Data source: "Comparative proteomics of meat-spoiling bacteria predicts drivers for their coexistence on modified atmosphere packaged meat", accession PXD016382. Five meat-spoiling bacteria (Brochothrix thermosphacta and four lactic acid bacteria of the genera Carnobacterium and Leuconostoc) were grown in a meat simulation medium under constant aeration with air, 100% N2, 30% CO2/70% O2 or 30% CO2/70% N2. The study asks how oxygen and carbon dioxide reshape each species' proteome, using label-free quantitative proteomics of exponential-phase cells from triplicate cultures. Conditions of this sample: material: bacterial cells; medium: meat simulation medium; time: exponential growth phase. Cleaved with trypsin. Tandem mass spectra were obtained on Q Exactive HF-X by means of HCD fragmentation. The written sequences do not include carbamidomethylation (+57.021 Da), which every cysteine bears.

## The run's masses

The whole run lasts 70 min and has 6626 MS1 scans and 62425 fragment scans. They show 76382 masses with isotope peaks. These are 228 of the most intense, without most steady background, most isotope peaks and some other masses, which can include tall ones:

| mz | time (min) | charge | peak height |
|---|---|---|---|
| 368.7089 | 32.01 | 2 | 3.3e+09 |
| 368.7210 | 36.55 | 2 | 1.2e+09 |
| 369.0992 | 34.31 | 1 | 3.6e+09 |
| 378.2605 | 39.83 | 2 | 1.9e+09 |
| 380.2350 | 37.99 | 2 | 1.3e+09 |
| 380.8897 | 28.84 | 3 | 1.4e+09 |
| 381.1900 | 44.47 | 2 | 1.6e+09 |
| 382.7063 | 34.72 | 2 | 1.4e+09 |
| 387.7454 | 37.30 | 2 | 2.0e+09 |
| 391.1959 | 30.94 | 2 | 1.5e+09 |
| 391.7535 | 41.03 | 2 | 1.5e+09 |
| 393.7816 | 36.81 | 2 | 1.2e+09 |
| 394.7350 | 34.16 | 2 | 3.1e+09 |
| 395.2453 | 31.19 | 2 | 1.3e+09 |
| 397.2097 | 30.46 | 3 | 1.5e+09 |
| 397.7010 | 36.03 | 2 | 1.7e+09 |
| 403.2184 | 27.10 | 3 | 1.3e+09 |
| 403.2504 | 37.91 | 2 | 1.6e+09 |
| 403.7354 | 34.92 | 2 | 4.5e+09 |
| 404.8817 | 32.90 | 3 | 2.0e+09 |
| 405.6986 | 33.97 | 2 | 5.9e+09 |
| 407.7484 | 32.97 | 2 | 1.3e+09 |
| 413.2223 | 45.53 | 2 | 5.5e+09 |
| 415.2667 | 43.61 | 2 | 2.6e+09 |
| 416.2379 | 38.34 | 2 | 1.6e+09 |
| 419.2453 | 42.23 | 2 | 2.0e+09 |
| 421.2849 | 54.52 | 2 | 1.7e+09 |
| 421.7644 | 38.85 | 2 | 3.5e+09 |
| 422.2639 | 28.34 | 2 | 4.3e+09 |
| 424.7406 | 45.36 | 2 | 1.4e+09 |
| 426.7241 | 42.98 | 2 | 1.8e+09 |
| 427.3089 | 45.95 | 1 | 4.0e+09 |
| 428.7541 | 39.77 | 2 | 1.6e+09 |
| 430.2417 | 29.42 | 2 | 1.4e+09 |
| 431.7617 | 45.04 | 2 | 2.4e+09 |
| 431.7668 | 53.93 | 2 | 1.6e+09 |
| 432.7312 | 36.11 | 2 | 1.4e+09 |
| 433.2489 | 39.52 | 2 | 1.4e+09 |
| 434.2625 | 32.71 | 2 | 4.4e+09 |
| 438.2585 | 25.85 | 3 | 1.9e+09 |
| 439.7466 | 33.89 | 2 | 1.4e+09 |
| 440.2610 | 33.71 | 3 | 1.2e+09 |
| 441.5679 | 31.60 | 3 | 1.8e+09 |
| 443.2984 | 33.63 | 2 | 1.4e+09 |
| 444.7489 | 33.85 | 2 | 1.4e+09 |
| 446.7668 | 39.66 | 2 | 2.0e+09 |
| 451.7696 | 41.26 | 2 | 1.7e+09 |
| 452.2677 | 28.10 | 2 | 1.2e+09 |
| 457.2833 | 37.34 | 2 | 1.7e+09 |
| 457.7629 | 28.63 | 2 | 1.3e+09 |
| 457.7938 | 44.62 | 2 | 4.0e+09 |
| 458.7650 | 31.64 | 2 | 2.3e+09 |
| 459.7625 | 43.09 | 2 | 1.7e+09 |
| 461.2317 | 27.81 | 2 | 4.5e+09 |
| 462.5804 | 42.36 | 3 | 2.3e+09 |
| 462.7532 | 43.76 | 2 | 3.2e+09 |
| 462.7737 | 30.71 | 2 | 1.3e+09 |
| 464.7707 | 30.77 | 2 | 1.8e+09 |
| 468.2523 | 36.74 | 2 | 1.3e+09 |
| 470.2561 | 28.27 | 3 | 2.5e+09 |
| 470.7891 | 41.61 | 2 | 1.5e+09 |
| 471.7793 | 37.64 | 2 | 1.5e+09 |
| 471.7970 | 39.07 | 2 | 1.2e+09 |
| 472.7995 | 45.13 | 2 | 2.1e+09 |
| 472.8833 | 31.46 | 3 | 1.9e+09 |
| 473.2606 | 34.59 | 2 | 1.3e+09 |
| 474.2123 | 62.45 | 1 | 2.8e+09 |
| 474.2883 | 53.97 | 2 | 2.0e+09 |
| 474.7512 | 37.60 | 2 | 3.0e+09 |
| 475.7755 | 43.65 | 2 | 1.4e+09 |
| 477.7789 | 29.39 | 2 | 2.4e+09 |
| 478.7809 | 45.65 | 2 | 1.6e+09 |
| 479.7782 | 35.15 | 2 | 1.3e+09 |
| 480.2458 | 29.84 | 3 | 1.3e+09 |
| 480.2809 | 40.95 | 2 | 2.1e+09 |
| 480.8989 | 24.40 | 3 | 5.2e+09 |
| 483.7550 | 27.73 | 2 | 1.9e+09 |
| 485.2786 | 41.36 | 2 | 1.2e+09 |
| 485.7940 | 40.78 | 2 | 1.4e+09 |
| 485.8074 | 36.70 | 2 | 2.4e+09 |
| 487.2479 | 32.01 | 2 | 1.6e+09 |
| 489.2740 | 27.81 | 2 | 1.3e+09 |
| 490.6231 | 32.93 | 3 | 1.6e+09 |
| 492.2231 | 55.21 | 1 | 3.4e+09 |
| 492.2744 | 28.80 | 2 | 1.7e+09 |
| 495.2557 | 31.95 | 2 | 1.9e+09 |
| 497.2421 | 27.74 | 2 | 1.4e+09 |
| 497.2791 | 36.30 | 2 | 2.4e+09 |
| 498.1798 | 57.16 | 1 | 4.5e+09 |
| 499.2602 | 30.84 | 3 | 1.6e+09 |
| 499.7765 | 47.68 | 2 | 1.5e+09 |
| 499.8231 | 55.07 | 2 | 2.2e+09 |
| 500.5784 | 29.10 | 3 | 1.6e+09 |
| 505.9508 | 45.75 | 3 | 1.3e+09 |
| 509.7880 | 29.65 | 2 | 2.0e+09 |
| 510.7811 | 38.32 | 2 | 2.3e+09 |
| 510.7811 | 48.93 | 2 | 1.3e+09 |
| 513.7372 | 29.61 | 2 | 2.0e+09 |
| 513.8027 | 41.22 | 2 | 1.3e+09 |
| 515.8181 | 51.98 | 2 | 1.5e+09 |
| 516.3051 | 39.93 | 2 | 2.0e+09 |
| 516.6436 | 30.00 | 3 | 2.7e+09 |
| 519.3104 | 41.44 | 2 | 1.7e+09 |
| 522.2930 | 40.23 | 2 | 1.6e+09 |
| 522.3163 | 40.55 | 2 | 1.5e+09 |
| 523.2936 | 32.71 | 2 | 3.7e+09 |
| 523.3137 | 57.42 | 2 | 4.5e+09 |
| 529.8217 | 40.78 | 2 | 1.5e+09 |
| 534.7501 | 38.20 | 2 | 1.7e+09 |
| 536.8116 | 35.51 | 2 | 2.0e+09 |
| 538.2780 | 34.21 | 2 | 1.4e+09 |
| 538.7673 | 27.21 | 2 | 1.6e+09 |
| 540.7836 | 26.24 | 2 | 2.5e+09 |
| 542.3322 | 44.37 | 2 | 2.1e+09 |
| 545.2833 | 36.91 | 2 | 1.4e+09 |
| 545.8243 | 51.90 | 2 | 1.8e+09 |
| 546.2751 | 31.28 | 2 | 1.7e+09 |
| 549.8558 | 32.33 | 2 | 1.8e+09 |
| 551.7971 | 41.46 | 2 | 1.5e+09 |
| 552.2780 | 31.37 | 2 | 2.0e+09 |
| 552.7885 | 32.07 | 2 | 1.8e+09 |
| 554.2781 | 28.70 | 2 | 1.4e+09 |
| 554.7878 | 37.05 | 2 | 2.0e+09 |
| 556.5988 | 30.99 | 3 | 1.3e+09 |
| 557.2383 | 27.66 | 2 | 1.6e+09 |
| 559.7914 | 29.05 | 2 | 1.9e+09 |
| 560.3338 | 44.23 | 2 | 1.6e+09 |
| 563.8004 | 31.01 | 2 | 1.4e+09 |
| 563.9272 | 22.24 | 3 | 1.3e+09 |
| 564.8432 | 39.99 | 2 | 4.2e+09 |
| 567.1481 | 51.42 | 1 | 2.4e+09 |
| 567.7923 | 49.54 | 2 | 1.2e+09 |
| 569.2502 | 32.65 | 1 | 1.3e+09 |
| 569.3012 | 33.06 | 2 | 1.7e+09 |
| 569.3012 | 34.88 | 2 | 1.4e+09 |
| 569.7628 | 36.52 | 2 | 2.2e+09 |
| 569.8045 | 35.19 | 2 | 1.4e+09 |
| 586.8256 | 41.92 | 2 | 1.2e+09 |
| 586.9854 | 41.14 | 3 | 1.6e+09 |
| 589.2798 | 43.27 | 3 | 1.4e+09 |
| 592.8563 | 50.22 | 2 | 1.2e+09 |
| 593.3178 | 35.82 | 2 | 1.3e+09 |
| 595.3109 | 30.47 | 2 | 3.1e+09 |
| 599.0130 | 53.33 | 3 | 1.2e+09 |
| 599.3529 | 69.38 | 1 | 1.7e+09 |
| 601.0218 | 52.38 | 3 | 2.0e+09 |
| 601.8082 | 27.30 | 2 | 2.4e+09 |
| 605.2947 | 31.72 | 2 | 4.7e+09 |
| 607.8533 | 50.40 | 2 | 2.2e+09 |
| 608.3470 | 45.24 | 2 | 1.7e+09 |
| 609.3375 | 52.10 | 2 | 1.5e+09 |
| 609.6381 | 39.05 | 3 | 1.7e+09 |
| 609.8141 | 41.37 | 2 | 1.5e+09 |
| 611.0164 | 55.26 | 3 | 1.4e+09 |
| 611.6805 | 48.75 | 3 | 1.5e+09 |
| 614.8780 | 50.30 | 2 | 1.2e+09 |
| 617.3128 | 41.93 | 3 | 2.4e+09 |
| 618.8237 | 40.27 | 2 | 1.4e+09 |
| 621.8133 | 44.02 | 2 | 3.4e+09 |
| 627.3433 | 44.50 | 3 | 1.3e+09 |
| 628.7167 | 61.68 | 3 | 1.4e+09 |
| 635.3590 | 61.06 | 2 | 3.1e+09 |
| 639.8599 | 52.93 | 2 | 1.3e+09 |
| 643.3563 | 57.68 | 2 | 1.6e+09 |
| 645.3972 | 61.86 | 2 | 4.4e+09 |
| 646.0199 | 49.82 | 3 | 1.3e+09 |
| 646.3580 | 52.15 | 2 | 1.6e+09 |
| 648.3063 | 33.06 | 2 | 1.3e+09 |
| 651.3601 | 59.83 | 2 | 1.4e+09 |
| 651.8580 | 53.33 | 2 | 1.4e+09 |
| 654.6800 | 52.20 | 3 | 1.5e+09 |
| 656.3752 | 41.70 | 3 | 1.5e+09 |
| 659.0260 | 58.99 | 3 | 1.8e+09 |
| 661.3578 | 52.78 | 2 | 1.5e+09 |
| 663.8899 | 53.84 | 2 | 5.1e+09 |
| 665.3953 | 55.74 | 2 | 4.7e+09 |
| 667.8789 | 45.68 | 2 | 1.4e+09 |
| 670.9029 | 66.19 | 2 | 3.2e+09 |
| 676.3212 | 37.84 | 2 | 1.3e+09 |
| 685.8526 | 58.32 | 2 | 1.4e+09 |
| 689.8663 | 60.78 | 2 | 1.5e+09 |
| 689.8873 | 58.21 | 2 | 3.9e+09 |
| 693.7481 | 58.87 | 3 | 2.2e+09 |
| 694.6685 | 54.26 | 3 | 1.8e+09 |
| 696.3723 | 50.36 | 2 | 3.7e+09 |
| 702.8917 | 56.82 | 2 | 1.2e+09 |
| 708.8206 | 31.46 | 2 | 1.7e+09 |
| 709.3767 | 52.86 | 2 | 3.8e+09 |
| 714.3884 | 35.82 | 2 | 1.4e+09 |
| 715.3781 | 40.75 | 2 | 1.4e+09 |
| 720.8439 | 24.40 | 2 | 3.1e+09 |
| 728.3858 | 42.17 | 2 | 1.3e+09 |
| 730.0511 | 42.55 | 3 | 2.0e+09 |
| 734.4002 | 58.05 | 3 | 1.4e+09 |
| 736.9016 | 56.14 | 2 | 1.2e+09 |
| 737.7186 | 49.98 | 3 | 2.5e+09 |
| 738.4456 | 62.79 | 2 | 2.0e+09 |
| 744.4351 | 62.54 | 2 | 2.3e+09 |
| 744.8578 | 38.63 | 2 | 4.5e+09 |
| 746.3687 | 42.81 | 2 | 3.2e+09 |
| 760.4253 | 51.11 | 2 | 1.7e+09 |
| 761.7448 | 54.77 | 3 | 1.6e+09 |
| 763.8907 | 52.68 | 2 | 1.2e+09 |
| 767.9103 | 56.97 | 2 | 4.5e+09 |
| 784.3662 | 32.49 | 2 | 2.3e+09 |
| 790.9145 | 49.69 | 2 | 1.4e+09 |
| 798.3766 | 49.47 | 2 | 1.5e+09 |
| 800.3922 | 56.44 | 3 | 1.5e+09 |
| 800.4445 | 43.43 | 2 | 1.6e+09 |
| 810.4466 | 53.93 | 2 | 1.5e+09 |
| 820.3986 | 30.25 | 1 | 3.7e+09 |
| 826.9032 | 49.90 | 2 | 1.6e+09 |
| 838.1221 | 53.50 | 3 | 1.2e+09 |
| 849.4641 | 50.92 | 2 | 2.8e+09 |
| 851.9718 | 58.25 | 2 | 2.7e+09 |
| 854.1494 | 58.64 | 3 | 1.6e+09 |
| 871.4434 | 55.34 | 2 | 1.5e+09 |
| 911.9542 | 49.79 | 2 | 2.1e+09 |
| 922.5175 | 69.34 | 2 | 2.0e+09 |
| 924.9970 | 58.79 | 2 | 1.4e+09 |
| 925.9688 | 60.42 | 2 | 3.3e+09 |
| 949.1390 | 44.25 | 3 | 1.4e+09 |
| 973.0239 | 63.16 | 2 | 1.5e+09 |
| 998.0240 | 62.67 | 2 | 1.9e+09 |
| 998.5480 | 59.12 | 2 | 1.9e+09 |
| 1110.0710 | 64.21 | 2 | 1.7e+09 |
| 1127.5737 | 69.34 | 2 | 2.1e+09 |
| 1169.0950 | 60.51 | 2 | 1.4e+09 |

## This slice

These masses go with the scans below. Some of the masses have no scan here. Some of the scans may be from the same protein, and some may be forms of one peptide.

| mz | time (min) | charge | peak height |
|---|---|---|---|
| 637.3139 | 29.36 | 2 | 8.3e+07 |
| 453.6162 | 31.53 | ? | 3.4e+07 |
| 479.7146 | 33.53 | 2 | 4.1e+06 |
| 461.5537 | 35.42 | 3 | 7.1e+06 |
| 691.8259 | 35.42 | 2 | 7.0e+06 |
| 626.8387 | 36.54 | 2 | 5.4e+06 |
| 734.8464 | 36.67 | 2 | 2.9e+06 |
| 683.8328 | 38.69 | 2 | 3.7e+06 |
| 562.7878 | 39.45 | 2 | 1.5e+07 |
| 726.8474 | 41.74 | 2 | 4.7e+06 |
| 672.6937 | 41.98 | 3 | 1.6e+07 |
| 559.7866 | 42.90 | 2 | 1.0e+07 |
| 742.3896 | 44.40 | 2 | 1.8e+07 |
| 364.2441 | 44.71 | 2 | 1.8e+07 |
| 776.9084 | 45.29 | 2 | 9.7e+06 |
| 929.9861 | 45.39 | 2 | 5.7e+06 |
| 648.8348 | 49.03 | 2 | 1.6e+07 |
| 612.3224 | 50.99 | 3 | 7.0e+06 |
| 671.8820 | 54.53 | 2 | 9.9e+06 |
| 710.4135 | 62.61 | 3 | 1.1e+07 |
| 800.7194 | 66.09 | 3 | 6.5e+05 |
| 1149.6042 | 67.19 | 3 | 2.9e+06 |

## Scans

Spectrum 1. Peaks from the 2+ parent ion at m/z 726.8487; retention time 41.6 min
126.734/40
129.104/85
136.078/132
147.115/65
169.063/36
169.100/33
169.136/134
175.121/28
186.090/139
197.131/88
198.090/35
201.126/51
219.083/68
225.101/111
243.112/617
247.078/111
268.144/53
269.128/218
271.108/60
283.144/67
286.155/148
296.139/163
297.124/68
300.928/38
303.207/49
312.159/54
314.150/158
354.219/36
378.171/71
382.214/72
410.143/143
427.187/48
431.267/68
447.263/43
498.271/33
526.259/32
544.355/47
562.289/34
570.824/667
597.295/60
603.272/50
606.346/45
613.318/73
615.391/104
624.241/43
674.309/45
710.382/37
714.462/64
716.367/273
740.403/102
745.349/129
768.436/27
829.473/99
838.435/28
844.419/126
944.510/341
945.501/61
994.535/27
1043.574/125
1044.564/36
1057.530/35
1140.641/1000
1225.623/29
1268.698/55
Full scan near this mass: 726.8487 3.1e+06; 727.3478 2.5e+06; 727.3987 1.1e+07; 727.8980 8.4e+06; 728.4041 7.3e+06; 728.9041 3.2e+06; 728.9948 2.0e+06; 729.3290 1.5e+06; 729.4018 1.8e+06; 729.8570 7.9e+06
Ions assigned: 147.115 y_1 +K | 447.263 y_4 +GKD | 562.289 y_5 +N[Deamidated] | 716.367 y_7 +PG | 247.078 b_2 +DM | 410.143 b_3 +Y | 624.241 b_5 +VD | 129.104 y_1-H2O | 219.083 a_2 | 136.078 Y immonium
Potential peptides:
  DMYVDIPGN[Deamidated]GKDK	0.85

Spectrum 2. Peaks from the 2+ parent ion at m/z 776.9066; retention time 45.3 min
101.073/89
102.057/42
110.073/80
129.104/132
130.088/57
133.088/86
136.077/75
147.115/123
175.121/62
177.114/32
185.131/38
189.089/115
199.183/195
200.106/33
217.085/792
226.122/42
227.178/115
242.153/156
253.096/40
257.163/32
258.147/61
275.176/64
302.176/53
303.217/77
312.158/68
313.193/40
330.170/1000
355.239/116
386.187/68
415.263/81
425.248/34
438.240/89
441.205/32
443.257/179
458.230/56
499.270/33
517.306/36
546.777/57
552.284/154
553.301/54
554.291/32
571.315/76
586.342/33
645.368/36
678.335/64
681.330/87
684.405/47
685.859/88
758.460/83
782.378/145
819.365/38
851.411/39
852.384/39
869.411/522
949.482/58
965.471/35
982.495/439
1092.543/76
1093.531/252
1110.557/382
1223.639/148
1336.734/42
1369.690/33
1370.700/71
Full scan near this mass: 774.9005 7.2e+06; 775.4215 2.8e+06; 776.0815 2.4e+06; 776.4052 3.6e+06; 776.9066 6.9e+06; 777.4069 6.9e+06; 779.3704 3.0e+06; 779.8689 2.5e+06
Ions assigned: 147.115 y_1 +K | 275.176 y_2 +Q | 438.240 y_3 +Y | 552.284 y_4 +N | 681.330 y_5 +E | 782.378 y_6 +T | 869.411 y_7 +S | 982.495 y_8 +L | 1110.557 y_9 +Q | 1223.639 y_10 +I | 1336.734 y_11 +L | 217.085 b_2 +SE | 330.170 b_3 +L | 443.257 b_4 +I | 571.315 b_5 +Q | 684.405 b_6 +L | 129.104 y_1-H2O | 130.088 y_1-NH3 | 257.163 y_2-H2O | 258.147 y_2-NH3 | 852.384 y_7-NH3 | 965.471 y_8-NH3 | 1092.543 y_9-H2O | 1093.531 y_9-NH3 | 546.777 y_9-H2O(2+) | 312.158 b_3-H2O | 425.248 b_4-H2O | 553.301 b_5-H2O | 554.291 b_5-NH3 | 189.089 a_2 | 302.176 a_3 | 415.263 a_4 | 199.183 LI-CO internal | 227.178 LI internal | 242.153 IQ internal | 355.239 LIQ internal | 101.073 Q immonium | 102.057 E immonium | 136.077 Y immonium
Potential peptides:
  SELIQLSTENYQK	0.99

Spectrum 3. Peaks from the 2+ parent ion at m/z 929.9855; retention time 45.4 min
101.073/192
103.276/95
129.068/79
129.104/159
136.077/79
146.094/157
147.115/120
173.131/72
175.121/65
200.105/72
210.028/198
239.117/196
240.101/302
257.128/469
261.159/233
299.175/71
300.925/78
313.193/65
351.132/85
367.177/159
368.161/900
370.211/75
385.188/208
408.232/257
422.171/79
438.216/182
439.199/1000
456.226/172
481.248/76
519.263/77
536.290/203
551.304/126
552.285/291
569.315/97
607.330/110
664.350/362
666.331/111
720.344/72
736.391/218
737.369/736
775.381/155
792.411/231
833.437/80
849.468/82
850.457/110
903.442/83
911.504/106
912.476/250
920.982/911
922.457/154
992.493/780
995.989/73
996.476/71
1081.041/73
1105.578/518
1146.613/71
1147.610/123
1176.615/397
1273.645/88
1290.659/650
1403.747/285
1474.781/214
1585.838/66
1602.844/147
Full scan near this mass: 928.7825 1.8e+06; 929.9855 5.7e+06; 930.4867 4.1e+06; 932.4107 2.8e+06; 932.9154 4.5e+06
Ions assigned: 147.115 y_1 +K | 261.159 y_2 +N | 408.232 y_3 +F | 536.290 y_4 +Q | 607.330 y_5 +A | 664.350 y_6 +G | 792.411 y_7 +Q | 992.493 y_9 +AE | 1105.578 y_10 +L | 1176.615 y_11 +A | 1290.659 y_12 +N | 1403.747 y_13 +L | 1474.781 y_14 +A | 1602.844 y_15 +Q | 257.128 b_2 +QQ | 385.188 b_3 +Q | 456.226 b_4 +A | 569.315 b_5 +L | 129.104 y_1-H2O | 519.263 y_4-NH3 | 775.381 y_7-NH3 | 903.442 y_8-H2O | 1273.645 y_12-NH3 | 239.117 b_2-H2O | 240.101 b_2-NH3 | 367.177 b_3-H2O | 368.161 b_3-NH3 | 438.216 b_4-H2O | 439.199 b_4-NH3 | 551.304 b_5-H2O | 552.285 b_5-NH3 | 666.331 b_6-NH3 | 737.369 b_7-NH3 | 849.468 b_8-H2O | 850.457 b_8-NH3 | 101.073 a_1 | 920.982 parent-H2O(2+) | 129.068 GA internal | 200.105 QA internal | 299.175 ALN internal | 313.193 QAL internal | 370.211 ALNA internal
Potential peptides:
  QQQALNALAEQGAQFNK	0.99

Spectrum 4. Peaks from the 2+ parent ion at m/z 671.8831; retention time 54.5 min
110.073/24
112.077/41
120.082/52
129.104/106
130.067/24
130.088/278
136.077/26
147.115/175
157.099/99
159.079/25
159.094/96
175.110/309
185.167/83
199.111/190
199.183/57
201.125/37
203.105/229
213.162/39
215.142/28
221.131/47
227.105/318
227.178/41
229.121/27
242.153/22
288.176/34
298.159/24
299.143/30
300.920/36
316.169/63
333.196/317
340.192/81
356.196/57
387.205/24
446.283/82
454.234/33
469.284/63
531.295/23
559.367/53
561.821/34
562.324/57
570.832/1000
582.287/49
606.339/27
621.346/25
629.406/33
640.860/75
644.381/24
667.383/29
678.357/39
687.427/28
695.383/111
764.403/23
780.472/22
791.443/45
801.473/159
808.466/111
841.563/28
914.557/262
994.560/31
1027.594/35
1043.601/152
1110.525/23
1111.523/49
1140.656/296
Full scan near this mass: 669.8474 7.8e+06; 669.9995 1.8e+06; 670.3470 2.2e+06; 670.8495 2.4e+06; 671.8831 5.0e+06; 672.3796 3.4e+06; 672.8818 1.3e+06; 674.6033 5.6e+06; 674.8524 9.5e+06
Ions assigned: 147.115 y_1 +K | 333.196 y_2 +W | 446.283 y_3 +I | 559.367 y_4 +L | 687.427 y_5 +Q | 801.473 y_6 +N | 914.557 y_7 +L | 1043.601 y_8 +E | 1140.656 y_9 +P | 570.832 y_9(2+) | 203.105 b_2 +TT | 129.104 y_1-H2O | 130.088 y_1-NH3 | 316.169 y_2-NH3 | 561.821 y_9-H2O(2+) | 562.324 y_9-NH3(2+) | 175.110 a_2 | 199.111 TP internal | 199.183 LI-CO internal | 227.105 PE internal | 227.178 LI internal | 242.153 QL internal | 340.192 PEL internal | 356.196 LNQ internal | 454.234 PELN internal | 469.284 LNQL internal | 695.383 PELNQL internal | 159.094 W immonium
Potential peptides:
  TTPELNQLIWK	0.99

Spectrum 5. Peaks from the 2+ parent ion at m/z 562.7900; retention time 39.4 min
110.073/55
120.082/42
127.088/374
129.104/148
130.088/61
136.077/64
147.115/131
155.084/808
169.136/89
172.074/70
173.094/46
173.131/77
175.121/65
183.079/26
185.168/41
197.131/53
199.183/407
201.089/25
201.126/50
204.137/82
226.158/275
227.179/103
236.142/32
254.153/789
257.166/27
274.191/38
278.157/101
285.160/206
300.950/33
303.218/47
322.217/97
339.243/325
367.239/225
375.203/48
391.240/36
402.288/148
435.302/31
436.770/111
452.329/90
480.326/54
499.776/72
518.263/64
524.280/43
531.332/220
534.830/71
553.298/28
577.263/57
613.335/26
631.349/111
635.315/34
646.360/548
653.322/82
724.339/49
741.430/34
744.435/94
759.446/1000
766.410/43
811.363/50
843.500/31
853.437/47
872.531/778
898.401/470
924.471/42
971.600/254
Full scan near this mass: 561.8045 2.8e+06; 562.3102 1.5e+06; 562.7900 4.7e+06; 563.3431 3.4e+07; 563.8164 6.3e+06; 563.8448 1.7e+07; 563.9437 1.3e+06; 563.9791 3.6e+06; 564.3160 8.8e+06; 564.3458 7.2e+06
Ions assigned: 175.121 y_1 +R | 375.203 y_3 +AE | 577.263 y_5 +SD | 724.339 y_6 +F | 811.363 y_7 +S | 898.401 y_8 +S | 227.179 b_2 +LI | 199.183 a_2 | 120.082 F immonium
Potential peptides:
  LISSFSDAER	0.90

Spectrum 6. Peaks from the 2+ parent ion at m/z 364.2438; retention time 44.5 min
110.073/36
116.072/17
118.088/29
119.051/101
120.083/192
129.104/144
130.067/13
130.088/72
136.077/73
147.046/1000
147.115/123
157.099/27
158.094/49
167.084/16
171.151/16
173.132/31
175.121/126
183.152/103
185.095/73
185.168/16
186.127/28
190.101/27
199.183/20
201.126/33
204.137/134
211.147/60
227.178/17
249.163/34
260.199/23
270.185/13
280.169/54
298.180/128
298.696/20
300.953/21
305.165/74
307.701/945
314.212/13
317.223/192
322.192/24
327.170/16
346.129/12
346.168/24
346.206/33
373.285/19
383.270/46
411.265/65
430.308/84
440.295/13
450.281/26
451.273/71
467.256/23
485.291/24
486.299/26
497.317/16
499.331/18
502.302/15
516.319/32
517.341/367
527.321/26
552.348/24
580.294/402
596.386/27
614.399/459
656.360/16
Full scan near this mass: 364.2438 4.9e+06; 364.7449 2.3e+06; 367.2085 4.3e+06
Ions assigned: 147.115 y_1 +K | 204.137 y_2 +G | 317.223 y_3 +L | 430.308 y_4 +I | 517.341 y_5 +S | 614.399 y_6 +P | 307.701 y_6(2+) | 211.147 b_2 +LP | 298.180 b_3 +S | 411.265 b_4 +I | 129.104 y_1-H2O | 130.088 y_1-NH3 | 186.127 y_2-H2O | 499.331 y_5-H2O | 596.386 y_6-H2O | 298.696 y_6-H2O(2+) | 280.169 b_3-H2O | 183.152 a_2 | 270.185 a_3 | 383.270 a_4 | 157.099 PS-CO internal | 167.084 PS-H2O internal | 173.132 SI-CO internal | 185.095 PS internal | 199.183 IL-CO internal | 201.126 SI internal | 227.178 IL internal | 314.212 SIL internal
Potential peptides:
  LPSILGK	0.99

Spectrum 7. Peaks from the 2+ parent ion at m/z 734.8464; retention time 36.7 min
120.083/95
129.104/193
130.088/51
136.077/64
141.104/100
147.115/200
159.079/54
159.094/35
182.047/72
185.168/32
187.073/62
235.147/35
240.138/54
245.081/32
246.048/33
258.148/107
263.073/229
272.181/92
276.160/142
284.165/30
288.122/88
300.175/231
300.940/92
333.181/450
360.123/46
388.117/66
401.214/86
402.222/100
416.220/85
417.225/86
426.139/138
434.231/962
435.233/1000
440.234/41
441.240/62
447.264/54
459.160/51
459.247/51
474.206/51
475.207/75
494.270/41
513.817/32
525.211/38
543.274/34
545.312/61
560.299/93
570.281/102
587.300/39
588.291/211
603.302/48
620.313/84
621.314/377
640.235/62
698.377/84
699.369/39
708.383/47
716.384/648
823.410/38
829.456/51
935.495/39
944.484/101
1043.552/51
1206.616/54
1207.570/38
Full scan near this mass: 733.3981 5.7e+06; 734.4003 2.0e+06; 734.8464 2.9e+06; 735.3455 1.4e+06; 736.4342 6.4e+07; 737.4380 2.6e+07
Against scan 1, the neutral mass is about 16.00 Da heavier. Shared peaks include scan 1's y_1 and y_4. Moved by the same mass: scan 1's b_2 to 263.073, b_3 to 426.139, b_5 to 640.235.
Ions assigned: 147.115 y_1 +K | 447.264 y_4 +GKD | 829.456 y_8 | 944.484 y_9 +D | 1043.552 y_10 +V | 1206.616 y_11 +Y | 263.073 b_2 +DM[Oxidation] | 426.139 b_3 +Y | 525.211 b_4 +V | 640.235 b_5 +D | 129.104 y_1-H2O | 130.088 y_1-NH3 | 136.077 Y immonium
Potential peptides:
  DM[Oxidation]YVDIPGN[Deamidated]GKDK	0.75

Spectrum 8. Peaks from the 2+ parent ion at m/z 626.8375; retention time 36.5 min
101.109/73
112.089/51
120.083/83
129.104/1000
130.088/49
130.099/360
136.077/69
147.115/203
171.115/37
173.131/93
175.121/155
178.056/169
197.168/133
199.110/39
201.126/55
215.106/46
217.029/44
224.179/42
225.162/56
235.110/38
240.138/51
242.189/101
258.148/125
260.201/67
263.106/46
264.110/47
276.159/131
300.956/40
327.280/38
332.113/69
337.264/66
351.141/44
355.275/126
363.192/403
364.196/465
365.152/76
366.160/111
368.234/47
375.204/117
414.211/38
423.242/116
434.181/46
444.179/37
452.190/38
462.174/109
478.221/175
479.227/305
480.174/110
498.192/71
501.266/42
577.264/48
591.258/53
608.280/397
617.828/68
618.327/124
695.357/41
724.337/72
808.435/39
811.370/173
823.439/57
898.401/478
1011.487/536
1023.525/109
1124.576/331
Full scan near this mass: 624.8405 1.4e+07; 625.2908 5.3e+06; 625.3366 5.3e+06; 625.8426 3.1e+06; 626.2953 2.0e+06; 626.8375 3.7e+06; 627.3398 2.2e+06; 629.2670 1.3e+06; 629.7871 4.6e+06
Against scan 5, the neutral mass is about 128.10 Da heavier. The peaks in common include scan 5's y_1, y_3, y_5, y_6, y_7 and y_8. Shifted by that mass: scan 5's b_2 to 355.275 (b_3 here).
Ions assigned: 175.121 y_1 +R | 375.204 y_3 +AE | 577.264 y_5 +SD | 724.337 y_6 +F | 811.370 y_7 +S | 898.401 y_8 +S | 1011.487 y_9 +I | 1124.576 y_10 +L | 242.189 b_2 +KL | 355.275 b_3 +I | 224.179 b_2-H2O | 225.162 b_2-NH3 | 337.264 b_3-H2O | 101.109 a_1 | 327.280 a_3 | 617.828 parent-H2O(2+) | 618.327 parent-NH3(2+) | 112.089 R-NH3 immonium | 120.083 F immonium
Potential peptides:
  KLISSFSDAER	0.99

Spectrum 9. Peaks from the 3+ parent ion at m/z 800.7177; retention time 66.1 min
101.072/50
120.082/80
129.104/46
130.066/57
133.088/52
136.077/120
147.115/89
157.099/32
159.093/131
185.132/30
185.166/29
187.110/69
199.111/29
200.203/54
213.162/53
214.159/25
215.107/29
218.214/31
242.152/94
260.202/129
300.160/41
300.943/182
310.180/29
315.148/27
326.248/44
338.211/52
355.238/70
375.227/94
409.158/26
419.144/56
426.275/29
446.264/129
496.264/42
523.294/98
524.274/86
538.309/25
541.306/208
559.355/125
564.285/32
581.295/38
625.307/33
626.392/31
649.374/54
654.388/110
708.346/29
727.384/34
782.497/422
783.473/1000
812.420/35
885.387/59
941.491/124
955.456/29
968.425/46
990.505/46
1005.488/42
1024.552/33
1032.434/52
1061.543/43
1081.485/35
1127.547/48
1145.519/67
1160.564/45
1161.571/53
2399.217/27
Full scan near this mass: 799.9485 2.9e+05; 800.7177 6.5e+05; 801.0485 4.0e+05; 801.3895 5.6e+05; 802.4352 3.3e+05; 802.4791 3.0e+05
Ions assigned: 147.115 y_1 +K | 310.180 y_2 +Y | 496.264 y_3 +W | 625.307 y_4 +E | 885.387 y_6 +ME | 1032.434 y_7 +M[Oxidation] | 1145.519 y_8 +L | 215.107 b_2 +DV | 649.374 b_6 | 812.420 b_7 +Y | 941.491 b_8 +E | 1127.547 b_9 +W | 564.285 b_9(2+) | 129.104 y_1-H2O | 968.425 y_7-CH4SO | 187.110 a_2 | 101.072 Q immonium | 136.077 Y immonium | 159.093 W immonium
Potential peptides:
  DVLAHLYEWQLM[Oxidation]MEEWYK	0.95

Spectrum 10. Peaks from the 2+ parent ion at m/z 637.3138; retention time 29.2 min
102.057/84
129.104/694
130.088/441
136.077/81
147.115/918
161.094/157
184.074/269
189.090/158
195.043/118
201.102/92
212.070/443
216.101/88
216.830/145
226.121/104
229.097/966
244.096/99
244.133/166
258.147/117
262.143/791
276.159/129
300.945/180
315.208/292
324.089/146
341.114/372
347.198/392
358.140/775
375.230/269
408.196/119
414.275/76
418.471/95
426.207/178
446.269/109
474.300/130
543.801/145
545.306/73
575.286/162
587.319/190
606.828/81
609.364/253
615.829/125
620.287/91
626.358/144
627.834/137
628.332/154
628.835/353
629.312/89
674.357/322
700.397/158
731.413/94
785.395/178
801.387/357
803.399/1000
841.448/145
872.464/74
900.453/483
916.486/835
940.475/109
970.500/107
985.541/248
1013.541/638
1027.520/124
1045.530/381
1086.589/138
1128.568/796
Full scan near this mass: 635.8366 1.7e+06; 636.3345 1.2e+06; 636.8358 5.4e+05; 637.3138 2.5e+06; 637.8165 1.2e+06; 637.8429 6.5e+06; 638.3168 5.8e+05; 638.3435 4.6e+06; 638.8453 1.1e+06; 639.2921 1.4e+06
Ions assigned: 147.115 y_1 +K | 315.208 y_3 +PA | 414.275 y_4 +V | 626.358 y_6 +PD | 841.448 y_9 +GGT | 970.500 y_10 +E | 130.088 y_1-NH3 | 426.207 b_5-CH4SO | 129.104 a_2 | 102.057 E immonium
Potential peptides:
  VGM[Oxidation]EGGTPDVPAK	0.90
Looks chimeric with: TSTERPEVLDK, 2+, precursor 637.84. Ions: 189.090 b_2 | 262.143 y_2 | 375.230 y_3 | 474.300 y_4 | 575.286 b_5 | 700.397 y_6 | 801.387 b_7 | 900.453 b_8 | 985.541 y_8 | 1013.541 b_9 | 1086.589 y_9 | 1128.568 b_10

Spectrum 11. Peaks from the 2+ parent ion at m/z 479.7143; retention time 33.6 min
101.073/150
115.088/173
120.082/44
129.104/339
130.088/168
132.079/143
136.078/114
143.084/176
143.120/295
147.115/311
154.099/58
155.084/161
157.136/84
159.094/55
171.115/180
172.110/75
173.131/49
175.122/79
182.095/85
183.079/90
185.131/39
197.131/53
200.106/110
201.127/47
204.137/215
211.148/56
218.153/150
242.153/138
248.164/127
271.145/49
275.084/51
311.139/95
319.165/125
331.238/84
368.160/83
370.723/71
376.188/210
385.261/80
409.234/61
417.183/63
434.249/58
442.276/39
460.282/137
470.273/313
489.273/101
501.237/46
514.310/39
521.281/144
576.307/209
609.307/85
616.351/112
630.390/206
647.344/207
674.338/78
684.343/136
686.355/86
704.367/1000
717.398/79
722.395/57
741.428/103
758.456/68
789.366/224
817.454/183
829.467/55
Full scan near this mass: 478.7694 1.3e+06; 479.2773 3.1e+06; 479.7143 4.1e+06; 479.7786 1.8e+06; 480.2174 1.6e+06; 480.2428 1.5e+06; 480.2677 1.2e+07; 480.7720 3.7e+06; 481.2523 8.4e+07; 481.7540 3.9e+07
Ions assigned: 147.115 y_1 +K | 248.164 y_2 +T | 434.249 y_3 +W | 521.281 y_4 +S | 684.343 y_5 +Y | 275.084 b_2 +NC | 129.104 y_1-H2O | 130.088 y_1-NH3 | 136.078 Y immonium | 159.094 W immonium
Potential peptides:
  NCYSWTK	0.90
Looks chimeric with: QAQGIELAK, 2+, precursor 479.28. Ions: 200.106 b_2 | 218.153 y_2 | 331.238 y_3 | 460.282 y_4 | 630.390 y_6 | 758.456 y_7

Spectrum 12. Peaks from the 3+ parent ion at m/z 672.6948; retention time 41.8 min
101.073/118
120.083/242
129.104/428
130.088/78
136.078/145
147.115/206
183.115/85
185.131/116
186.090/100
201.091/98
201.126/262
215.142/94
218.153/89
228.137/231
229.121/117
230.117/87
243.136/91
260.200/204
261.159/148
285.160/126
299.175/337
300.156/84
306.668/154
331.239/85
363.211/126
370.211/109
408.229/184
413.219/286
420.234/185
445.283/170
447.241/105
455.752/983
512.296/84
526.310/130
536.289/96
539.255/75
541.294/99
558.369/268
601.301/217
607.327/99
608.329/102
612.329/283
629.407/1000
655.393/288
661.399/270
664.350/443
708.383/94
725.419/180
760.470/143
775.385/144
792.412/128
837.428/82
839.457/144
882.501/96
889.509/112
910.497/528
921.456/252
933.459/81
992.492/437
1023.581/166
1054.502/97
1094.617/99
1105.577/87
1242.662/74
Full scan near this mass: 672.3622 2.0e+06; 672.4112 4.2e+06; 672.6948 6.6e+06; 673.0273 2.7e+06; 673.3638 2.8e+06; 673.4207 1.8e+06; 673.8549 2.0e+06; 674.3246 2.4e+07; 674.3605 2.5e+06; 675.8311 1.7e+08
Ions assigned: 147.115 y_1 +K | 261.159 y_2 +N | 408.229 y_3 +F | 536.289 y_4 +Q | 607.327 y_5 +A | 664.350 y_6 +G | 792.412 y_7 +Q | 921.456 y_8 +E | 992.492 y_9 +A | 1105.577 y_10 +L | 541.294 b_4 | 612.329 b_5 +A | 306.668 b_5(2+) | 725.419 b_6 +L | 363.211 b_6(2+) | 839.457 b_7 +N | 420.234 b_7(2+) | 910.497 b_8 +A | 455.752 b_8(2+) | 1023.581 b_9 +L | 512.296 b_9(2+) | 1094.617 b_10 +A | 129.104 y_1-H2O | 130.088 y_1-NH3 | 775.385 y_7-NH3 | 708.383 b_6-NH3 | 447.241 b_8-NH3(2+) | 882.501 a_8 | 185.131 AL internal | 186.090 NA internal | 201.091 AE internal | 228.137 LN internal | 299.175 ALN internal | 370.211 ALNA internal | 101.073 Q immonium | 120.083 F immonium | 608.329 y_5 13C
Potential peptides:
  RQQQALNALAEQGAQFNK isolated at M+1	0.99

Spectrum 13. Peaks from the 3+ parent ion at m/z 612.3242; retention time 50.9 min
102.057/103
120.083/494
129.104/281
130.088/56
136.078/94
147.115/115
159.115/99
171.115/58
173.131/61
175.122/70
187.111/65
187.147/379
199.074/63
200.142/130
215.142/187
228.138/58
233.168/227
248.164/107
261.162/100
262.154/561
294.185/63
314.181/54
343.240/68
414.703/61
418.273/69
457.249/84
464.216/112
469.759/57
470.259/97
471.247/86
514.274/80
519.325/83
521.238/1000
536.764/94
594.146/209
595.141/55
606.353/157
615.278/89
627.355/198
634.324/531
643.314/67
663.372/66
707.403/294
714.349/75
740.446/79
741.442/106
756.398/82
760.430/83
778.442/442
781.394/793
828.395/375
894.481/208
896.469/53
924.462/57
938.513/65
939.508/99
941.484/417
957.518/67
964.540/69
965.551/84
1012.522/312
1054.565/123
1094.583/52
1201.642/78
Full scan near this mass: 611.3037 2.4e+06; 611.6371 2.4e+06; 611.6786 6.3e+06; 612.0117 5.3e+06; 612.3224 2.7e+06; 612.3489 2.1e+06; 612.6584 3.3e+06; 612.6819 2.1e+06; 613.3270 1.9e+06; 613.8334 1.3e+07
Ions assigned: 175.122 y_1 +R | 262.154 y_2 +S | 464.216 y_4 +SD | 521.238 y_5 +G | 634.324 y_6 +I | 781.394 y_7 +F | 894.481 y_8 +L | 200.142 b_2 +AK | 615.278 b_6 | 714.349 b_7 +V | 828.395 b_8 +N | 414.703 b_8(2+) | 941.484 b_9 +I | 471.247 b_9(2+) | 1054.565 b_10 +L | 1201.642 b_11 +F | 924.462 b_9-NH3 | 171.115 IG internal | 228.138 NI internal | 233.168 LF-CO internal | 261.162 LF internal | 120.083 F immonium
Potential peptides:
  AKDANDVNILFIGSDSR	0.99
Looks chimeric with: ANKAELIESVATSTGLTK, 3+, precursor 611.68. Ions: 147.115 y_1 | 248.164 y_2 | 418.273 y_4 | 519.325 y_5 | 606.353 y_6 | 627.355 b_6 | 707.403 y_7 | 778.442 y_8 | 964.540 y_10

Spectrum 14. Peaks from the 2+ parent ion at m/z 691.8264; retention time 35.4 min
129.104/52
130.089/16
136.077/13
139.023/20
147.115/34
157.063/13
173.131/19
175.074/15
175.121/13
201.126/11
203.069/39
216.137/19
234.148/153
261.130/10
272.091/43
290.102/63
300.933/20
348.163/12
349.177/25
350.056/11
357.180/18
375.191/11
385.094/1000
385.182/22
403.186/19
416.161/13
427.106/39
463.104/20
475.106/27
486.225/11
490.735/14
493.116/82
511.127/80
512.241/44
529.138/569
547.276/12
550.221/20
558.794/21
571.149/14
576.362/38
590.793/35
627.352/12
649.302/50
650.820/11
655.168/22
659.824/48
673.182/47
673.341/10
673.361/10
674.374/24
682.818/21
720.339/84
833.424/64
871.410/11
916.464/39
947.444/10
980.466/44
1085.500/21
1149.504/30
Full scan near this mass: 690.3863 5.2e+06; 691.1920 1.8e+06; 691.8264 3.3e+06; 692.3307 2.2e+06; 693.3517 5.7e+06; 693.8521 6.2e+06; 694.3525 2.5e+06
Ions assigned: 147.115 y_1 +K | 234.148 y_2 +S | 349.177 y_3 +D | 512.241 y_4 +Y | 649.302 y_5 +H | 720.339 y_6 +A | 833.424 y_7 +I | 980.466 y_8 +M[Oxidation] | 490.735 y_8(2+) | 547.276 y_9(2+) +L | 590.793 y_10(2+) +S | 203.069 b_2 +SD | 290.102 b_3 +S | 403.186 b_4 +L | 550.221 b_5 +M[Oxidation] | 871.410 b_8 +IAH | 1149.504 b_10 +YD | 129.104 y_1-H2O | 130.089 y_1-NH3 | 216.137 y_2-H2O | 916.464 y_8-CH4SO | 558.794 y_10-CH4SO(2+) | 272.091 b_3-H2O | 486.225 b_5-CH4SO | 1085.500 b_10-CH4SO | 175.074 a_2 | 375.191 a_4 | 659.824 parent-CH4SO(2+) | 682.818 parent-H2O(2+) | 348.163 SLM[Oxidation] internal | 416.161 HYD internal | 136.077 Y immonium
Potential peptides:
  SDSLM[Oxidation]IAHYDSK	0.99

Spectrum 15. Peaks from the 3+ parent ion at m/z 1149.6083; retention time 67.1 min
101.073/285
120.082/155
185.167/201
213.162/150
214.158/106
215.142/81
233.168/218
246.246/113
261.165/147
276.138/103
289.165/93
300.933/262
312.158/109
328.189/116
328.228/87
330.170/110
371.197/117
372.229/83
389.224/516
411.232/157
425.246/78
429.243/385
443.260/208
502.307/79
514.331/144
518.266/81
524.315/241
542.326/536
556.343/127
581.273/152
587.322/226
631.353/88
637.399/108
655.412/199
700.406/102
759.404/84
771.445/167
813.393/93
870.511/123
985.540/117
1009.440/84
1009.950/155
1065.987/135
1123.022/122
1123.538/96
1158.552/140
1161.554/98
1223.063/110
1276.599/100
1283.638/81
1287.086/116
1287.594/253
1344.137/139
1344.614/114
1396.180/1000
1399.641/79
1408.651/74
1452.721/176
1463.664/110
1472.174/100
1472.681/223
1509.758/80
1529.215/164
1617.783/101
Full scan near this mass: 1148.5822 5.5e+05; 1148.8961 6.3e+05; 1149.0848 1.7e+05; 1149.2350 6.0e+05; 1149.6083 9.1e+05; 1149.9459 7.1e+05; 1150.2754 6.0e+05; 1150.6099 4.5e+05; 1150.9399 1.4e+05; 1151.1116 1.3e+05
Ions assigned: 372.229 y_3 +PQK | 429.243 y_4 +G | 587.322 y_6 +SA | 700.406 y_7 +I | 771.445 y_8 +A | 870.511 y_9 +V | 985.540 y_10 +D | 631.353 y_12(2+) +YI | 1396.180 y_26(2+) | 1452.721 y_27(2+) +L | 213.162 b_2 +IV | 328.189 b_3 +D | 542.326 b_5 +TL | 655.412 b_6 +L | 411.232 b_4-H2O | 524.315 b_5-H2O | 637.399 b_6-H2O | 185.167 a_2 | 514.331 a_5 | 215.142 TL internal | 312.158 DTL-H2O internal | 328.228 TLL internal | 330.170 DTL internal | 101.073 Q immonium
Potential peptides:
  IVDTLLPEGVEIDAEKDMSEYIDVAISAGPQK isolated at M+1	0.90

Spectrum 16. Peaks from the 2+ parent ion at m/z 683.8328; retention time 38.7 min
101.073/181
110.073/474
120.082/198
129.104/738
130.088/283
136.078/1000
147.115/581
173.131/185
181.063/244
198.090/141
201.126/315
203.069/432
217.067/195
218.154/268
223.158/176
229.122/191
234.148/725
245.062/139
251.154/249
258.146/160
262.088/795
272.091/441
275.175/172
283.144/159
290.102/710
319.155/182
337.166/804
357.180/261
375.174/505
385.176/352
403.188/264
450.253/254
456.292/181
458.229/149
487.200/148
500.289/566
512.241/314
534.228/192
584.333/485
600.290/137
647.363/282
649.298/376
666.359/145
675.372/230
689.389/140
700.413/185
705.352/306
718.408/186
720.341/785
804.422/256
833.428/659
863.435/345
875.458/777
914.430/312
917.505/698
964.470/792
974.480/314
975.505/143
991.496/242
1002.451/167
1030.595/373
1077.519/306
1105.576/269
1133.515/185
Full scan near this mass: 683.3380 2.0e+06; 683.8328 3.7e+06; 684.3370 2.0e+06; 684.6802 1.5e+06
Compared with scan 14, the neutral mass is about 15.99 Da lighter. The peaks in common include scan 14's b_3, b_4, y_1, y_2, y_4, y_5, y_6 and y_7. Moved by the same mass: scan 14's b_5 to 534.228, b_10 to 1133.515, y_8 to 964.470.
Ions assigned: 147.115 y_1 +K | 234.148 y_2 +S | 512.241 y_4 +YD | 649.298 y_5 +H | 720.341 y_6 +A | 833.428 y_7 +I | 964.470 y_8 +M | 203.069 b_2 +SD | 290.102 b_3 +S | 403.188 b_4 +L | 534.228 b_5 +M | 1133.515 b_10 | 129.104 y_1-H2O | 130.088 y_1-NH3 | 272.091 b_3-H2O | 385.176 b_4-H2O | 487.200 AHYD internal | 110.073 H immonium | 136.078 Y immonium
Potential peptides:
  SDSLMIAHYDSK	0.90

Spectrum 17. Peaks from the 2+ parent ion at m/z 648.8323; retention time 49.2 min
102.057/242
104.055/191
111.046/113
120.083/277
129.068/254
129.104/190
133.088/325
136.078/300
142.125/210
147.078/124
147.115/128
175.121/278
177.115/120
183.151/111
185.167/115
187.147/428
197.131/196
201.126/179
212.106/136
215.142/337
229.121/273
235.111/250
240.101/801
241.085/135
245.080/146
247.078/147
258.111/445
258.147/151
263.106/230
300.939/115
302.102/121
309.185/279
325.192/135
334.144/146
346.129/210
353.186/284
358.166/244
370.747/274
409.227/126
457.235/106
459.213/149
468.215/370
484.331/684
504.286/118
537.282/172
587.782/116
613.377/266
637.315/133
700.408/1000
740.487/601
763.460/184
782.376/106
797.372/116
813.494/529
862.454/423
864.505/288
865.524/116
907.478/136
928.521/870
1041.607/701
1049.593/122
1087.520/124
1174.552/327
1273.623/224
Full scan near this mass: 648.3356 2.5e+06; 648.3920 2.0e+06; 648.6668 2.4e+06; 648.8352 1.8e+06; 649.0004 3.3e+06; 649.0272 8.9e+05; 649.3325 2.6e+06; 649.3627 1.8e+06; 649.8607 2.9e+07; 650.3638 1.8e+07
Ions assigned: 175.121 y_1 +R | 409.227 y_3 +YA | 537.282 y_4 +Q | 763.460 y_6 +LL | 864.505 y_7 +T | 1049.593 y_9 +GQ | 247.078 b_2 +MD | 104.055 M immonium | 136.078 Y immonium
Potential peptides:
  MDGQTLLQYAR isolated at M+1	0.80

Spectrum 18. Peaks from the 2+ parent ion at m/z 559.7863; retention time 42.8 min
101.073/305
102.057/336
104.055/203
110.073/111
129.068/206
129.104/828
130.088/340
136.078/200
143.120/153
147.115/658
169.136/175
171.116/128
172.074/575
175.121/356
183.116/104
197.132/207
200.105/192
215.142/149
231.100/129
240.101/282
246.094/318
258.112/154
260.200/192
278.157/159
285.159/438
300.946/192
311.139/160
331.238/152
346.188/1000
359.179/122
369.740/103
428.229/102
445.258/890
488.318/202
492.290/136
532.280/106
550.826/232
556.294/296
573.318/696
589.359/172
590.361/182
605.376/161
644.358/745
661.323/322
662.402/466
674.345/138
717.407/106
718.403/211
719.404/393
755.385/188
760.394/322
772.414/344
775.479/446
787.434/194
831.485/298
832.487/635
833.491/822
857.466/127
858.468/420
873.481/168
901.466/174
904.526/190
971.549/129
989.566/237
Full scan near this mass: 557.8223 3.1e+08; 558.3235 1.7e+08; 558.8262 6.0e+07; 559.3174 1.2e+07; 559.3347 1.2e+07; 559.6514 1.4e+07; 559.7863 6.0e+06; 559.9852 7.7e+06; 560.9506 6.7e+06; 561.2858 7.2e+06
Ions assigned: 175.121 y_1 +R | 532.280 y_4 +VEE | 661.323 y_5 +E | 760.394 y_6 +V | 873.481 y_7 +L | 246.094 b_2 +MN | 359.179 b_3 +L | 102.057 E immonium | 104.055 M immonium
Potential peptides:
  MNLVEVEER	0.90

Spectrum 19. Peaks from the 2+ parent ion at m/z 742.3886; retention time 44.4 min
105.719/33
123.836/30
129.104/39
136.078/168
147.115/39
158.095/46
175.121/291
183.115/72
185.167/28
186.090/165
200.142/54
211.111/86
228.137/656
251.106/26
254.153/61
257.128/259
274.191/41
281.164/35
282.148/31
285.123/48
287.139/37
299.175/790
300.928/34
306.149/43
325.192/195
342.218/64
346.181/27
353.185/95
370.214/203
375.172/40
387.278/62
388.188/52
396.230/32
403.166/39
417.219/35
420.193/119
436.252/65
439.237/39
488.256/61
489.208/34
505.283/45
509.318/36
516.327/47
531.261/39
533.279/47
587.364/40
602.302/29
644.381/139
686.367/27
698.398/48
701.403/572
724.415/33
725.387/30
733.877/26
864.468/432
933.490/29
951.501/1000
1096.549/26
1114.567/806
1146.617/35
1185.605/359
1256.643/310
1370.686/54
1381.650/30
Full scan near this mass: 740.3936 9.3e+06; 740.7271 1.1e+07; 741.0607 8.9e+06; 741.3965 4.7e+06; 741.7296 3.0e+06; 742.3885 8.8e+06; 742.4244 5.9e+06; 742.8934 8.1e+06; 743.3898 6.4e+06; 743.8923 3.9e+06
Ions assigned: 175.121 y_1 +R | 274.191 y_2 +V | 387.278 y_3 +L | 587.364 y_5 +AE | 644.381 y_6 +G | 701.403 y_7 +G | 864.468 y_8 +Y | 951.501 y_9 +S | 1114.567 y_10 +Y | 1185.605 y_11 +A | 1256.643 y_12 +A | 1370.686 y_13 +N | 228.137 b_2 +IN | 299.175 b_3 +A | 370.214 b_4 +A | 533.279 b_5 +Y | 158.095 y_1-NH3 | 933.490 y_9-H2O | 1096.549 y_10-H2O | 211.111 b_2-NH3 | 281.164 b_3-H2O | 282.148 b_3-NH3 | 353.185 b_4-NH3 | 602.302 b_6-H2O | 200.142 a_2 | 342.218 a_4 | 505.283 a_5 | 733.877 parent-NH3(2+) | 186.090 NA internal | 251.106 YS internal | 257.128 NAA internal | 306.149 AAY internal | 420.193 NAAY internal | 136.078 Y immonium
Potential peptides:
  INAAYSYGGAELVR	0.99

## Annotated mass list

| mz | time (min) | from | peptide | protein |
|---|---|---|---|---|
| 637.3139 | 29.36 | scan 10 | VGM[Oxidation]EGGTPDVPAK | ClbS/DfsB family four-helix bundle protein (A0AAW9K2P7) |
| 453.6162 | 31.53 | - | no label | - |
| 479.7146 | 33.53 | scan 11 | NCYSWTK | ClbS/DfsB family four-helix bundle protein (A0AAW9K2P7) |
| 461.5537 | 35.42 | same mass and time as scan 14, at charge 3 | SDSLM[Oxidation]IAHYDSK | Regulatory protein MsrR (A0AAW9K3S3) |
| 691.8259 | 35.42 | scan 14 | SDSLM[Oxidation]IAHYDSK | Regulatory protein MsrR (A0AAW9K3S3) |
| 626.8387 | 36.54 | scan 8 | KLISSFSDAER | ClbS/DfsB family four-helix bundle protein (A0AAW9K2P7) |
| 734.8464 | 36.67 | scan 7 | DM[Oxidation]YVDIPGN[Deamidated]GKDK (uncertain) | Regulatory protein MsrR (A0AAW9K3S3), if the peptide is right |
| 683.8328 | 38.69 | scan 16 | SDSLMIAHYDSK | Regulatory protein MsrR (A0AAW9K3S3) |
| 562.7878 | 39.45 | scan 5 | LISSFSDAER | ClbS/DfsB family four-helix bundle protein (A0AAW9K2P7) |
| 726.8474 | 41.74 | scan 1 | DMYVDIPGN[Deamidated]GKDK | Regulatory protein MsrR (A0AAW9K3S3) |
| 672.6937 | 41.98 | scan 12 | RQQQALNALAEQGAQFNK isolated at M+1 | Regulatory protein MsrR (A0AAW9K3S3) |
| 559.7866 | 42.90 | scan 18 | MNLVEVEER | ClbS/DfsB family four-helix bundle protein (A0AAW9K2P7) |
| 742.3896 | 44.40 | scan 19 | INAAYSYGGAELVR | Regulatory protein MsrR (A0AAW9K3S3) |
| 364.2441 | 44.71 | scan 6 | LPSILGK | Regulatory protein MsrR (A0AAW9K3S3) |
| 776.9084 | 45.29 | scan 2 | SELIQLSTENYQK | ClbS/DfsB family four-helix bundle protein (A0AAW9K2P7) |
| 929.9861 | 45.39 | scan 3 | QQQALNALAEQGAQFNK | Regulatory protein MsrR (A0AAW9K3S3) |
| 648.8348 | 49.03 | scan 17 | MDGQTLLQYAR isolated at M+1 (uncertain) | Regulatory protein MsrR (A0AAW9K3S3), if the peptide is right |
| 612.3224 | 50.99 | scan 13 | AKDANDVNILFIGSDSR | Regulatory protein MsrR (A0AAW9K3S3) |
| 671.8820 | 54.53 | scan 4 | TTPELNQLIWK | ClbS/DfsB family four-helix bundle protein (A0AAW9K2P7) |
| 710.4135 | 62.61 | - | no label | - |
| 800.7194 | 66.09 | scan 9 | DVLAHLYEWQLM[Oxidation]MEEWYK | ClbS/DfsB family four-helix bundle protein (A0AAW9K2P7) |
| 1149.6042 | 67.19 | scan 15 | IVDTLLPEGVEIDAEKDMSEYIDVAISAGPQK isolated at M+1 | Regulatory protein MsrR (A0AAW9K3S3) |

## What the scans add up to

- Scans 1, 3, 6, 12, 13, 14, 15, 16 and 19: 8 peptides of Regulatory protein MsrR (RAK27_04420, A0AAW9K3S3). These scans cover residues 60-76, 83-94, 106-132, 157-188, 213-230 and 234-240 of its 309 residues. Scans 7 and 17 may belong here too.
- Scans 2, 4, 5, 8, 9, 10, 11 and 18: 8 peptides of ClbS/DfsB family four-helix bundle protein (RAK27_03565, A0AAW9K2P7). These scans cover residues 8-20, 23-33, 48-78, 84-94, 99-107 and 131-137 of its 169 residues.